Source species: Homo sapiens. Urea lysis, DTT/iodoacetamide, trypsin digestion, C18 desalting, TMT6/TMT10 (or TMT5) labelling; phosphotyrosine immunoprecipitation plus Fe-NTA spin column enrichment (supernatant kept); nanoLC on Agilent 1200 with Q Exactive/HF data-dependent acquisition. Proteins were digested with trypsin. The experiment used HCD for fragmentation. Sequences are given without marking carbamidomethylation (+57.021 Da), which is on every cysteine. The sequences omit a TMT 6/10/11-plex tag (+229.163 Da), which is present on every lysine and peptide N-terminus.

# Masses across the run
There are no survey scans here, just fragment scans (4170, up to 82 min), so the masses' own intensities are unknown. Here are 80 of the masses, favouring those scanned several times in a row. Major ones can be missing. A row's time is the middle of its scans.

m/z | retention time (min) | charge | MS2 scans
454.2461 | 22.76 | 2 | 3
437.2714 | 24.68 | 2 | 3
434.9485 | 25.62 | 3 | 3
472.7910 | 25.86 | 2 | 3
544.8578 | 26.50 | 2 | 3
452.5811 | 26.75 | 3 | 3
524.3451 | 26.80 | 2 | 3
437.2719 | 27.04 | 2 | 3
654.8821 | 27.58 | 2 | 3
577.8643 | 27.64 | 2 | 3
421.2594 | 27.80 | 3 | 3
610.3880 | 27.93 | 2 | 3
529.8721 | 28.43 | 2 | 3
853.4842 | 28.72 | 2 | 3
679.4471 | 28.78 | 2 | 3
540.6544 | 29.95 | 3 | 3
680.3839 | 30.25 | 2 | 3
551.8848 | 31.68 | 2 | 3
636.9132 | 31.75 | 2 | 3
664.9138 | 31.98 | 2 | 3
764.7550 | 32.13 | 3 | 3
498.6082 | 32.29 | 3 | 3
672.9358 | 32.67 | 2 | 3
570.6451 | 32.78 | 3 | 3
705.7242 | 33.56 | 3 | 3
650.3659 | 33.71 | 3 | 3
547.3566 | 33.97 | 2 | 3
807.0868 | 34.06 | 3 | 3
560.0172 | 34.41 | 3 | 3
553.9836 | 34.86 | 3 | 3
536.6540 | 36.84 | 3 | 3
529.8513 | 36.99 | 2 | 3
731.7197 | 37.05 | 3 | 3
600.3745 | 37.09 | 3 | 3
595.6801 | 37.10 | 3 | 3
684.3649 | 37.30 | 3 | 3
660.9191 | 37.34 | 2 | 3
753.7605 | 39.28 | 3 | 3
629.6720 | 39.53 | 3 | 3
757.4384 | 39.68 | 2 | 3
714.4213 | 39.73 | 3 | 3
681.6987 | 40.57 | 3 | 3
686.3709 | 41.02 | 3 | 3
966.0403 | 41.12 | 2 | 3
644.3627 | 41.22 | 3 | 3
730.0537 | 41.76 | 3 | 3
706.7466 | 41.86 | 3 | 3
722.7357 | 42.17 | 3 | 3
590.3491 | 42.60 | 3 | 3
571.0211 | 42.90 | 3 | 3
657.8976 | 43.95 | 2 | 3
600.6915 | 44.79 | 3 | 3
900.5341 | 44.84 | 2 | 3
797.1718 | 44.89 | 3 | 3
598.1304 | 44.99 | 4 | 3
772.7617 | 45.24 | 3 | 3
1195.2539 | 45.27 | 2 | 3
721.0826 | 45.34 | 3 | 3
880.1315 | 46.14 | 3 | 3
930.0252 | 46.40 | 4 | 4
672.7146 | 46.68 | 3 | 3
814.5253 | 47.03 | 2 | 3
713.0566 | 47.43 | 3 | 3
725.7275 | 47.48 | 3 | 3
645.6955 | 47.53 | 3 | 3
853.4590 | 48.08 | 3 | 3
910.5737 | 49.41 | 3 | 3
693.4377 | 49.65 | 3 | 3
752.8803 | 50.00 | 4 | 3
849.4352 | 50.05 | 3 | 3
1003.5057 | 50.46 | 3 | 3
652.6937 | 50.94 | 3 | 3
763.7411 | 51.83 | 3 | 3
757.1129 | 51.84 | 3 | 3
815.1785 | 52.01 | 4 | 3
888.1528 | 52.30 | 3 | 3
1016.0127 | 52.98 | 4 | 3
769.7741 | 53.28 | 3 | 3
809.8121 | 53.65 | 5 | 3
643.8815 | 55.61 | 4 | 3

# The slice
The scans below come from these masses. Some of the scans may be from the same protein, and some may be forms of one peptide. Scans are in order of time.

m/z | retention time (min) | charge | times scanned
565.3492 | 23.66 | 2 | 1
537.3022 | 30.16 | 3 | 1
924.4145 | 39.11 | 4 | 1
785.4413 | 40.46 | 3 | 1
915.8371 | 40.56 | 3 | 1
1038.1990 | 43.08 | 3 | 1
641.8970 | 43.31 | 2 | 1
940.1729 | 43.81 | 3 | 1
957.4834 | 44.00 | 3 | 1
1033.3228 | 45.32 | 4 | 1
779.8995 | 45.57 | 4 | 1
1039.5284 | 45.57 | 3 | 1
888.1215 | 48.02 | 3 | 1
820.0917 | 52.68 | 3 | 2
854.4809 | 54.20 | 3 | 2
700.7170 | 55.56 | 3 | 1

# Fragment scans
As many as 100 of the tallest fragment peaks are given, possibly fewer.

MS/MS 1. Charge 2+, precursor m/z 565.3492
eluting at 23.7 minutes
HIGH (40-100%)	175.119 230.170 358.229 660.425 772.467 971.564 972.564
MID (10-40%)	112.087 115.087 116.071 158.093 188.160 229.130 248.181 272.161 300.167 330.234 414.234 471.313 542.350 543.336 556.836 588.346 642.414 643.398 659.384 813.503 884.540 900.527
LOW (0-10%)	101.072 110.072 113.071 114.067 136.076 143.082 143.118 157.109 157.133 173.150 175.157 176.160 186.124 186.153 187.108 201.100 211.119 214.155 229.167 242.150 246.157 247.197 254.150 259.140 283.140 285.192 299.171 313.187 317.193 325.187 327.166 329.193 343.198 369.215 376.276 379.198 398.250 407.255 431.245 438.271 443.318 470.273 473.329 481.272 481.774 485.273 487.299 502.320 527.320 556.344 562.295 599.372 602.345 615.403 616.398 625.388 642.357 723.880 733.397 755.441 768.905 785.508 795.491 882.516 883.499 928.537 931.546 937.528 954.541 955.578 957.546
Peptide: not identified

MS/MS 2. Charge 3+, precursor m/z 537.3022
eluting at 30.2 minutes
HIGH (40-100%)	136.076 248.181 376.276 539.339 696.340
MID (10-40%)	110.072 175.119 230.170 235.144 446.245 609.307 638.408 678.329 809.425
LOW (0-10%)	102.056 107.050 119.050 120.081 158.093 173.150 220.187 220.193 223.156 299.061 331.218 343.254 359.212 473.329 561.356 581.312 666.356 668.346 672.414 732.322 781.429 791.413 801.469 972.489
Peptide: ESYSIYVYK
Certainty: 99%
Alternative assignments: none
Protein: Histone H2B type 1-J (H2BC11, P06899) (or a close relative)
Fragment assignments: [(102.06, "imm(E)"), (136.08, "imm(Y)"), (230.17, "cleaved tag"), (331.22, "a(1)"), (359.21, "b(1)"), (376.28, "y(1)"), (446.25, "b(2)"), (539.34, "y(2)"), (581.31, "a(3)"), (609.31, "b(3)"), (638.41, "y(3)"), (668.35, "a(4)"), (678.33, "b(4)-H2O"), (696.34, "b(4)"), (781.43, "a(5)"), (791.41, "b(5)-H2O"), (801.47, "y(4)"), (809.43, "b(5)"), (972.49, "b(6)")]

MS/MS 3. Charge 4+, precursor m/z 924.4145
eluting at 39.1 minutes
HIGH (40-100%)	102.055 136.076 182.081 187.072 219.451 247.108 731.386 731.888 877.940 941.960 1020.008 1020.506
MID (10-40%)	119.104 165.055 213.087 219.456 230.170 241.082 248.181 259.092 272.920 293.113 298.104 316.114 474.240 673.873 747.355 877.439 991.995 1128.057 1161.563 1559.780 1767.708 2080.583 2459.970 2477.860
Peptide: EDMAALEKDYEEVGVDSVEGEGEEEGEEY
Certainty: 90%
Alternative assignments: none
Protein: Tubulin alpha-1B chain (TUBA1B, P68363) (or a close relative)
Fragment assignments: [(102.06, "imm(E)"), (136.08, "imm(Y)"), (182.08, "y(1)"), (187.07, "internal EG"), (230.17, "cleaved tag"), (241.08, "internal EE-H2O"), (259.09, "internal EE"), (293.11, "y(2)-H2O"), (298.10, "internal EGE-H2O"), (316.11, "internal EGE"), (474.24, "b(2)"), (673.87, "b(8)++"), (731.39, "b(9)++"), (731.89, "b(9)++ M+1"), (747.36, "b(5)"), (877.44, "b(11)++"), (941.96, "b(12)++"), (1020.01, "b(14)++"), (1020.51, "b(14)++ M+1"), (1161.56, "b(17)-H2O++")]

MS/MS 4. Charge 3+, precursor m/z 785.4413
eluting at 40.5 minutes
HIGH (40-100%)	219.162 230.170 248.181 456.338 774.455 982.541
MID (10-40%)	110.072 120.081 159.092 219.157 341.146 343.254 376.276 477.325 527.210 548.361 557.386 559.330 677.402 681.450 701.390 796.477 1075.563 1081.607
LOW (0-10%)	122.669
Peptide: IIPGADADVVVWDPEATK
Certainty: 99%
Alternative assignments: none
Protein: Dihydropyrimidinase-related protein 5 (DPYSL5, Q9BPU6)
Fragment assignments: [(159.09, "imm(W)"), (230.17, "cleaved tag"), (341.15, "internal PGAD"), (343.25, "b(1)"), (376.28, "y(1)"), (456.34, "b(2)"), (477.33, "y(2)"), (527.21, "internal PGADAD"), (548.36, "y(3)"), (677.40, "y(4)"), (681.45, "b(5)"), (774.46, "y(5)"), (796.48, "b(6)"), (982.54, "b(8)"), (1075.56, "y(7)"), (1081.61, "b(9)")]

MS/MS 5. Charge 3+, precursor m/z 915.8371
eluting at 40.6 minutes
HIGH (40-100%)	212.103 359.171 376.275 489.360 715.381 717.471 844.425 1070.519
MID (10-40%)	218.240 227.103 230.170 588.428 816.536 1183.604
Peptide: VEEQEPELTSTPNFVVEVIK
Certainty: 90%
Alternative assignments: none
Protein: Complement component 1 Q subcomponent-binding protein, mitochondrial (C1QBP, Q07021)
Fragment assignments: [(212.10, "internal PN"), (227.10, "internal EP"), (230.17, "cleaved tag"), (359.17, "internal PNF"), (376.28, "y(1)"), (489.36, "y(2)"), (588.43, "y(3)"), (715.38, "b(4)"), (717.47, "y(4)"), (816.54, "y(5)"), (844.43, "b(5)"), (1070.52, "b(7)"), (1183.60, "b(8)")]

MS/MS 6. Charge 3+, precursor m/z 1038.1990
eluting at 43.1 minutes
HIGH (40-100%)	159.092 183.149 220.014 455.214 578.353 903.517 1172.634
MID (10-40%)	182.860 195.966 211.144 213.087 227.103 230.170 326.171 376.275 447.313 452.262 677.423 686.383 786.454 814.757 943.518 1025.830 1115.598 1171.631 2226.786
Peptide: VWGNVGTVEWADPIEDPDPEVMAK
Certainty: 90%
Alternative assignments: none
Protein: Heterogeneous nuclear ribonucleoprotein Q (SYNCRIP, O60506)
Fragment assignments: [(159.09, "imm(W)"), (183.15, "internal PI-CO"), (211.14, "internal PI"), (213.09, "internal DP"), (227.10, "internal PE"), (230.17, "cleaved tag"), (326.17, "internal DPI"), (376.28, "y(1)"), (447.31, "y(2)"), (452.26, "y(6)++"), (455.21, "internal DPIE"), (578.35, "y(3)"), (677.42, "y(4)"), (686.38, "b(4)"), (903.52, "y(6)"), (943.52, "b(7)"), (1115.60, "y(8)"), (1171.63, "b(9)")]

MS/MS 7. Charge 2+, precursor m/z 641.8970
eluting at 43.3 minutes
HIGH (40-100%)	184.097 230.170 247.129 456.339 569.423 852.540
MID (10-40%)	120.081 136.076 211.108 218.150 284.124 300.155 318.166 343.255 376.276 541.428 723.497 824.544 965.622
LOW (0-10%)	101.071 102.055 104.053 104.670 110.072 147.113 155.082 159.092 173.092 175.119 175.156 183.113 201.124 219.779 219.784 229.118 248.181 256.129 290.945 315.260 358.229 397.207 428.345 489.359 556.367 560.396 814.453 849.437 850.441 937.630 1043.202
Peptide: unassigned

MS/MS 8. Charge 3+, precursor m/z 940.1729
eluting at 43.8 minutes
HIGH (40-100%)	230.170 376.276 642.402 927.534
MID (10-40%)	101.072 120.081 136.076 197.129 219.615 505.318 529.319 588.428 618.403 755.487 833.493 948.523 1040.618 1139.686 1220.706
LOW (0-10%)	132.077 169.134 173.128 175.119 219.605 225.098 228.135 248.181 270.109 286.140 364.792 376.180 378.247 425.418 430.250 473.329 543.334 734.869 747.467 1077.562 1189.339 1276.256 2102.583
Peptide: AVELLGDIVQNCSLEDSQIEK
Certainty: 98%
Alternative assignments: none
Protein: Cytochrome b-c1 complex subunit 1, mitochondrial (UQCRC1, P31930)
Fragment assignments: [(101.07, "imm(Q)"), (228.14, "internal VQ"), (230.17, "cleaved tag"), (286.14, "internal LGD"), (376.28, "y(1)"), (505.32, "y(2)"), (529.32, "b(3)"), (618.40, "y(3)"), (642.40, "b(4)"), (755.49, "b(5)"), (833.49, "y(5)"), (927.53, "b(7)"), (948.52, "y(6)"), (1040.62, "b(8)"), (1077.56, "y(7)"), (1139.69, "b(9)")]

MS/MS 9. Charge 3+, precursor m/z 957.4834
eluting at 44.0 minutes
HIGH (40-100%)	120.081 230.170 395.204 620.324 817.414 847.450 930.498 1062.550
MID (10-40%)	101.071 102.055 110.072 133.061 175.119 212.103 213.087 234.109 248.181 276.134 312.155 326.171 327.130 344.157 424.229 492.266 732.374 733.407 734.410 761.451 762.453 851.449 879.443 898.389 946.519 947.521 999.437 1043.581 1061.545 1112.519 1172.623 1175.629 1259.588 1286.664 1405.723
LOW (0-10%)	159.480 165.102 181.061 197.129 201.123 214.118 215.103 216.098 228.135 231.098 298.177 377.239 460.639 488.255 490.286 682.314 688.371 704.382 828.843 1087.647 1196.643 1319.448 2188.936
Peptide: LSEEEILENPDLFLTSEATDYGR
Certainty: 90%
Alternative assignments: none
Protein: Reticulocalbin-2 (RCN2, Q14257)
Fragment assignments: [(102.06, "imm(E)"), (120.08, "imm(F)"), (175.12, "y(1)"), (230.17, "cleaved tag"), (326.17, "internal PDL"), (327.13, "internal NPD"), (395.20, "y(3)"), (682.31, "y(6)"), (688.37, "b(4)"), (817.41, "b(5)"), (898.39, "y(8)"), (930.50, "b(6)"), (999.44, "y(9)"), (1043.58, "b(7)"), (1112.52, "y(10)"), (1172.62, "b(8)"), (1259.59, "y(11)"), (1286.66, "b(9)")]

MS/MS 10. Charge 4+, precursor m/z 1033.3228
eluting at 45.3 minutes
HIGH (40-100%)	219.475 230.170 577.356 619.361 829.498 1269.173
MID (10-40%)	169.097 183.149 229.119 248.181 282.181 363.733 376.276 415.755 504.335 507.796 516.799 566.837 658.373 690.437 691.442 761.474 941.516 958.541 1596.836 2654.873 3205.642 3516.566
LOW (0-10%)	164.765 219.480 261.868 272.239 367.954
Peptide: YIAIASTTVETTDPEKEVEPALELLEPIDQK
Certainty: 90%
Alternative assignments: none
Protein: Rab GDP dissociation inhibitor alpha (GDI1, P31150)
Fragment assignments: [(169.10, "internal PA"), (229.12, "internal VE"), (230.17, "cleaved tag"), (282.18, "internal PAL"), (376.28, "y(1)"), (504.34, "y(2)"), (577.36, "b(3)"), (619.36, "y(3)"), (690.44, "b(4)"), (761.47, "b(5)"), (829.50, "y(5)"), (941.52, "y(6)-NH3"), (958.54, "y(6)")]

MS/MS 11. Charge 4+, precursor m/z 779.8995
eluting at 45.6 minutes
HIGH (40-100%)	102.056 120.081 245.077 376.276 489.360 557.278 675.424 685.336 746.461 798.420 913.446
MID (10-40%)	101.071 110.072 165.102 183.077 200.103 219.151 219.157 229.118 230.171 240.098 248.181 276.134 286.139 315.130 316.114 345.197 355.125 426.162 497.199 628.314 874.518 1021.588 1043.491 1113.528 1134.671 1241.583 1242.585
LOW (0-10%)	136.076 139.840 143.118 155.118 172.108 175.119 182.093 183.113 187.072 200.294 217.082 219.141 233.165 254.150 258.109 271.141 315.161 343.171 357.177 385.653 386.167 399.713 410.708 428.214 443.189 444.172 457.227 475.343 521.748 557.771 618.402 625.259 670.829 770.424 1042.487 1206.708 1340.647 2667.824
Peptide: DPDAGIDEAQVEQDAQALFQAGELK
Certainty: 99%
Alternative assignments: none
Protein: Annexin A5 (ANXA5, P08758)
Fragment assignments: [(101.07, "imm(Q)"), (102.06, "imm(E)"), (120.08, "imm(F)"), (172.11, "internal AQ-CO"), (187.07, "internal DA"), (200.10, "internal AQ"), (217.08, "internal DE-CO"), (229.12, "internal ID"), (230.17, "cleaved tag"), (240.10, "internal EQ-H2O"), (245.08, "internal DE"), (258.11, "internal EQ"), (271.14, "internal AQA"), (276.13, "internal FQ"), (286.14, "internal GID"), (315.13, "internal QDA"), (316.11, "internal DEA"), (345.20, "b(1)"), (357.18, "internal QVE"), (376.28, "y(1)"), (386.17, "internal DAQA"), (428.21, "internal EAQV"), (443.19, "internal QDAQ"), (444.17, "internal DEAQ"), (489.36, "y(2)"), (557.28, "b(3)"), (618.40, "y(3)"), (628.31, "b(4)"), (675.42, "y(4)"), (685.34, "b(5)"), (746.46, "y(5)"), (770.42, "a(6)"), (798.42, "b(6)"), (874.52, "y(6)"), (913.45, "b(7)"), (1021.59, "y(7)"), (1042.49, "b(8)"), (1113.53, "b(9)"), (1134.67, "y(8)"), (1241.58, "b(10)"), (1242.59, "b(10) M+1"), (1340.65, "b(11)")]

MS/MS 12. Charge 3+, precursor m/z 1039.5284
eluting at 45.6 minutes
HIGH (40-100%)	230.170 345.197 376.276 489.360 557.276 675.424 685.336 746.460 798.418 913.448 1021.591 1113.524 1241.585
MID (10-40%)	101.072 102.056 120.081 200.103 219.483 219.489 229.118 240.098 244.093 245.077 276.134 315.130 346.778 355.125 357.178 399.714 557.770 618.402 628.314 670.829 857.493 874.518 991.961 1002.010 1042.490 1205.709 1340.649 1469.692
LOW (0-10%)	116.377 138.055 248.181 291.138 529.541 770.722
Same neutral mass as scan 11, at another charge and at about the same time. Shared peaks include scan 11's b(11), y(1), y(2), y(3), y(4), y(5), y(6) and y(7).
Peptide: DPDAGIDEAQVEQDAQALFQAGELK
Certainty: 99%
Alternative assignments: none
Protein: Annexin A5 (ANXA5, P08758)
Fragment assignments: [(101.07, "imm(Q)"), (102.06, "imm(E)"), (120.08, "imm(F)"), (200.10, "internal AQ"), (229.12, "internal ID"), (230.17, "cleaved tag"), (244.09, "internal QD"), (245.08, "internal DE"), (276.13, "internal FQ"), (315.13, "internal QDA"), (345.20, "b(1)"), (357.18, "internal QVE"), (376.28, "y(1)"), (489.36, "y(2)"), (557.28, "b(3)"), (618.40, "y(3)"), (628.31, "b(4)"), (675.42, "y(4)"), (685.34, "b(5)"), (746.46, "y(5)"), (798.42, "b(6)"), (857.49, "y(6)-NH3"), (874.52, "y(6)"), (913.45, "b(7)"), (1021.59, "y(7)"), (1042.49, "b(8)"), (1113.52, "b(9)"), (1205.71, "y(9)"), (1241.59, "b(10)"), (1340.65, "b(11)"), (1469.69, "b(12)")]

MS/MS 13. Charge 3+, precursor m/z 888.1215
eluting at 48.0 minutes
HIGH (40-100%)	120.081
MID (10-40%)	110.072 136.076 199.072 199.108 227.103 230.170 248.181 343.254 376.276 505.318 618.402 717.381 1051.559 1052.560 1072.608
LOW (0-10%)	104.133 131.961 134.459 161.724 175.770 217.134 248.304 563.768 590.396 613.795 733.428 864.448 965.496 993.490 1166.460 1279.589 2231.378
Peptide: IMQDFESDTFFPEIDLEK
Certainty: 99%
Alternative assignments: none
Protein: Dihydrofolate reductase (DHFR, P00374)
Fragment assignments: [(120.08, "imm(F)"), (199.11, "internal PE-CO"), (227.10, "internal PE"), (230.17, "cleaved tag"), (343.25, "b(1)"), (376.28, "y(1)"), (505.32, "y(2)"), (618.40, "y(3)"), (717.38, "b(4)"), (733.43, "y(4)"), (864.45, "b(5)"), (965.50, "a(6)"), (993.49, "b(6)"), (1072.61, "y(7)")]

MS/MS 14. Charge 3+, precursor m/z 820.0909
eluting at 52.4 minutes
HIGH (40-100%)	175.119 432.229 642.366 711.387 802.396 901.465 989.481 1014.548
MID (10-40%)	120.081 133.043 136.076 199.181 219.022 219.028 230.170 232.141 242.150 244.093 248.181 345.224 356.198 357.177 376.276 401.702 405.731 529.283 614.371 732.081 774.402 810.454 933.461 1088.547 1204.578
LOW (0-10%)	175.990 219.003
Peptide: SDPLCVLLQDVGGGSWAELGR
Certainty: 99%
Alternative assignments: none
Protein: Copine-1 (CPNE1, Q99829)
Fragment assignments: [(133.04, "imm(C(cam))"), (175.12, "y(1)"), (230.17, "cleaved tag"), (232.14, "y(2)"), (242.15, "internal LQ"), (244.09, "internal QD"), (345.22, "y(3)"), (357.18, "internal LQD"), (432.23, "b(2)"), (529.28, "b(3)"), (614.37, "a(4)"), (642.37, "b(4)"), (774.40, "a(5)"), (802.40, "b(5)"), (901.47, "b(6)"), (989.48, "y(10)"), (1014.55, "b(7)"), (1088.55, "y(11)")]

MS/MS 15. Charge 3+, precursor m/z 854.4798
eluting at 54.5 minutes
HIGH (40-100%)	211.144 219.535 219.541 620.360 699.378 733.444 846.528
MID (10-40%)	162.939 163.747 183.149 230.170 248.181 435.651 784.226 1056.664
Peptide: TAAFLLPILSQIYSDGPGEALR
Certainty: 60%
Alternative assignments: none of these 40%
Protein: ATP-dependent RNA helicase DDX3X (DDX3X, O00571), if the peptide is right
Fragment assignments: [(183.15, "internal LP-CO"), (211.14, "internal LP"), (230.17, "cleaved tag"), (620.36, "b(4)"), (699.38, "y(7)"), (733.44, "b(5)"), (846.53, "b(6)"), (1056.66, "b(8)")]

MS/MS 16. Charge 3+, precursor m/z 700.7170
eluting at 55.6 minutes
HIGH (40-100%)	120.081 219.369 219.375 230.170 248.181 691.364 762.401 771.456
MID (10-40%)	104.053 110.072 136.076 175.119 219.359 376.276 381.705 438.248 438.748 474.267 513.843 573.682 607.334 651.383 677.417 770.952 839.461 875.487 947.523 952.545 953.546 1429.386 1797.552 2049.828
Peptide: AMTTGAIAAMLSTILYSR
Certainty: 90%
Alternative assignments: none
Protein: Proteasome subunit beta type-1 (PSMB1, P20618)
Fragment assignments: [(104.05, "imm(M)"), (136.08, "imm(Y)"), (175.12, "y(1)"), (230.17, "cleaved tag"), (651.38, "y(5)"), (691.36, "b(5)"), (762.40, "b(6)"), (839.46, "y(7)"), (875.49, "b(7)"), (952.55, "y(8)")]

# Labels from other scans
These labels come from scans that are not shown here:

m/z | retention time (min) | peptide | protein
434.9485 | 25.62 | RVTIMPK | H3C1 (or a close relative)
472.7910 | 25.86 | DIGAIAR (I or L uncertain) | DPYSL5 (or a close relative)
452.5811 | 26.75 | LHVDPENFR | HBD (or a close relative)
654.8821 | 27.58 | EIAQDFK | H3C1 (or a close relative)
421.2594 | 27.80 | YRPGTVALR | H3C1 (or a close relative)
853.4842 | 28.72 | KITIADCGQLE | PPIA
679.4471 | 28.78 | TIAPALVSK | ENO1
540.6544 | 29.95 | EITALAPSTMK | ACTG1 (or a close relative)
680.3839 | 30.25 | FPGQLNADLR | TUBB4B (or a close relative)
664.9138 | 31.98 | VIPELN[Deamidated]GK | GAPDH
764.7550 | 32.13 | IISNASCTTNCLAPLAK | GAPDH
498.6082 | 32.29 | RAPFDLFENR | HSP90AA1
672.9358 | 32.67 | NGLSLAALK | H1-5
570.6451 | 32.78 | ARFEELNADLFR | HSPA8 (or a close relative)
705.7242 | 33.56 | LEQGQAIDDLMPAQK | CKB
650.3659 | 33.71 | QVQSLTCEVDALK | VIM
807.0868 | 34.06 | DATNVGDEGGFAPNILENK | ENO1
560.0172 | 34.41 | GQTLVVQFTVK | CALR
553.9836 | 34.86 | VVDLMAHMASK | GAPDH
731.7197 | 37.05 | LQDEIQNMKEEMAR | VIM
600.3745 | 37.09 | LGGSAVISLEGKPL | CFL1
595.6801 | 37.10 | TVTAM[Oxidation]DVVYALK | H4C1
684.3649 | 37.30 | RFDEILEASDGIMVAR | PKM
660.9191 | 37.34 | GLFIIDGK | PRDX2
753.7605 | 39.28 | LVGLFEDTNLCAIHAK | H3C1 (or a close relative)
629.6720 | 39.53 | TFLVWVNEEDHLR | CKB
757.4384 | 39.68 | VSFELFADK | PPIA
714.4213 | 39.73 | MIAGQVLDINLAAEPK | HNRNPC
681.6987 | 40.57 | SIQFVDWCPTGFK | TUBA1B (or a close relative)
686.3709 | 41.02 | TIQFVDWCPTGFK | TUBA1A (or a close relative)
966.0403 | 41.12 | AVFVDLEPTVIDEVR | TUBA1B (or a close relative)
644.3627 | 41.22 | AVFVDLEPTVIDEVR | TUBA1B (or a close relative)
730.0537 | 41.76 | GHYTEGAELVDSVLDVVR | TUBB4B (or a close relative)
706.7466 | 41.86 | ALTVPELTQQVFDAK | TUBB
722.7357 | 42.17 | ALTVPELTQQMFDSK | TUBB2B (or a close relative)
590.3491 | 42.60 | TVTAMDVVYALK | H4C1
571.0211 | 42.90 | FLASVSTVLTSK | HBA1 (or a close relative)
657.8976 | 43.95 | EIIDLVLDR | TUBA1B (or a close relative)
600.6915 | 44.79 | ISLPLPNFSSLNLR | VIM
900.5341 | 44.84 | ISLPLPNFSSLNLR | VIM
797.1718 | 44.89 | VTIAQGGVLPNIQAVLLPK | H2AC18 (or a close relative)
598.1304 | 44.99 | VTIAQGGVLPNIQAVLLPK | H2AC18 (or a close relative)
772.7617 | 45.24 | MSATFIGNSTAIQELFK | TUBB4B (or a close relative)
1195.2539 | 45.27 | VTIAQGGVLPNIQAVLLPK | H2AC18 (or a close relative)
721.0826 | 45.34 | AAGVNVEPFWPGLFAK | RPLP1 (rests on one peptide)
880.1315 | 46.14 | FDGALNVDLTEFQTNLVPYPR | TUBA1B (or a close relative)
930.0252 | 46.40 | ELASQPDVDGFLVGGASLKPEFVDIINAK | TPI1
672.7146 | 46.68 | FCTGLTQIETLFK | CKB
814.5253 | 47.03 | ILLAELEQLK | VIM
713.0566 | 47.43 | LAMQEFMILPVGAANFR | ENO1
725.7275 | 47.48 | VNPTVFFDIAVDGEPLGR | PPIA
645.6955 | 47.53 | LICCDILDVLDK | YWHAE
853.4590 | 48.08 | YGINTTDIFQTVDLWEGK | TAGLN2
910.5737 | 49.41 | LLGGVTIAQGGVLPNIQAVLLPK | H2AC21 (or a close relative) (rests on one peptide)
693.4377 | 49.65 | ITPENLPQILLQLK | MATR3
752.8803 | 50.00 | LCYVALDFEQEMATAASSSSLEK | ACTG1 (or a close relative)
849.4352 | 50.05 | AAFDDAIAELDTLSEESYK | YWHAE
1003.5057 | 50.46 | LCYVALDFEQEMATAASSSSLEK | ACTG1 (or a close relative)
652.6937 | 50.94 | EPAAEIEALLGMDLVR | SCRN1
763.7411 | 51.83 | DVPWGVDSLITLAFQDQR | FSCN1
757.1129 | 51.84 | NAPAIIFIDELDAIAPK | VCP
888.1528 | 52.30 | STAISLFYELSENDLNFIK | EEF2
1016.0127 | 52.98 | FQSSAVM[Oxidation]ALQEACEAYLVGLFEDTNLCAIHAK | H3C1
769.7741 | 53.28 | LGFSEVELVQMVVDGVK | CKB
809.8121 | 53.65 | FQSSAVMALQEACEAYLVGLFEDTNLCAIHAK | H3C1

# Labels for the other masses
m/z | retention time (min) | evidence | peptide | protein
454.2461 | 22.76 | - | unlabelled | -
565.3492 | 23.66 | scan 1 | unlabelled | -
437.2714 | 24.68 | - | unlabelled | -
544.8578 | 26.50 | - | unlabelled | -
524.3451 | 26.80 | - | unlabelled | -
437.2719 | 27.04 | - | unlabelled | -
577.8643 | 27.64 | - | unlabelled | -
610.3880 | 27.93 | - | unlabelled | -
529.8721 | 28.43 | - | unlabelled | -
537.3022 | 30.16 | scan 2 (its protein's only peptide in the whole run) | ESYSIYVYK | H2BC11 (or a close relative) (rests on one peptide)
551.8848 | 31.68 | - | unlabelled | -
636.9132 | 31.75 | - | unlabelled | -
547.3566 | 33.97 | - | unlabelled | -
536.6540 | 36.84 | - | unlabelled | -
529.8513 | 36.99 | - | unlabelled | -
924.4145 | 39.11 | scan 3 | EDMAALEKDYEEVGVDSVEGEGEEEGEEY | TUBA1B (or a close relative)
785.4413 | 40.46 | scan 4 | IIPGADADVVVWDPEATK | DPYSL5
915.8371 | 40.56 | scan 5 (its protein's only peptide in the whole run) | VEEQEPELTSTPNFVVEVIK | C1QBP (rests on one peptide)
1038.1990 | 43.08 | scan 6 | VWGNVGTVEWADPIEDPDPEVMAK | SYNCRIP
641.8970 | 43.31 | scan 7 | unlabelled | -
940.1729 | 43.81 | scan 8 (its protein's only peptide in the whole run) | AVELLGDIVQNCSLEDSQIEK | UQCRC1 (rests on one peptide)
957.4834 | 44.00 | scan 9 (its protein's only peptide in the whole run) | LSEEEILENPDLFLTSEATDYGR | RCN2 (rests on one peptide)
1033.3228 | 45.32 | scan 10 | YIAIASTTVETTDPEKEVEPALELLEPIDQK | GDI1
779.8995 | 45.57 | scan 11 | DPDAGIDEAQVEQDAQALFQAGELK | ANXA5
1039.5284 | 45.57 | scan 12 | DPDAGIDEAQVEQDAQALFQAGELK | ANXA5
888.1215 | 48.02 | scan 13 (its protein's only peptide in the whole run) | IMQDFESDTFFPEIDLEK | DHFR (rests on one peptide)
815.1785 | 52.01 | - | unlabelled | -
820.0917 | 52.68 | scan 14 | SDPLCVLLQDVGGGSWAELGR | CPNE1
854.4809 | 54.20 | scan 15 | TAAFLLPILSQIYSDGPGEALR (uncertain) | DDX3X, if the peptide is right
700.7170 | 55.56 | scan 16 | AMTTGAIAAMLSTILYSR | PSMB1
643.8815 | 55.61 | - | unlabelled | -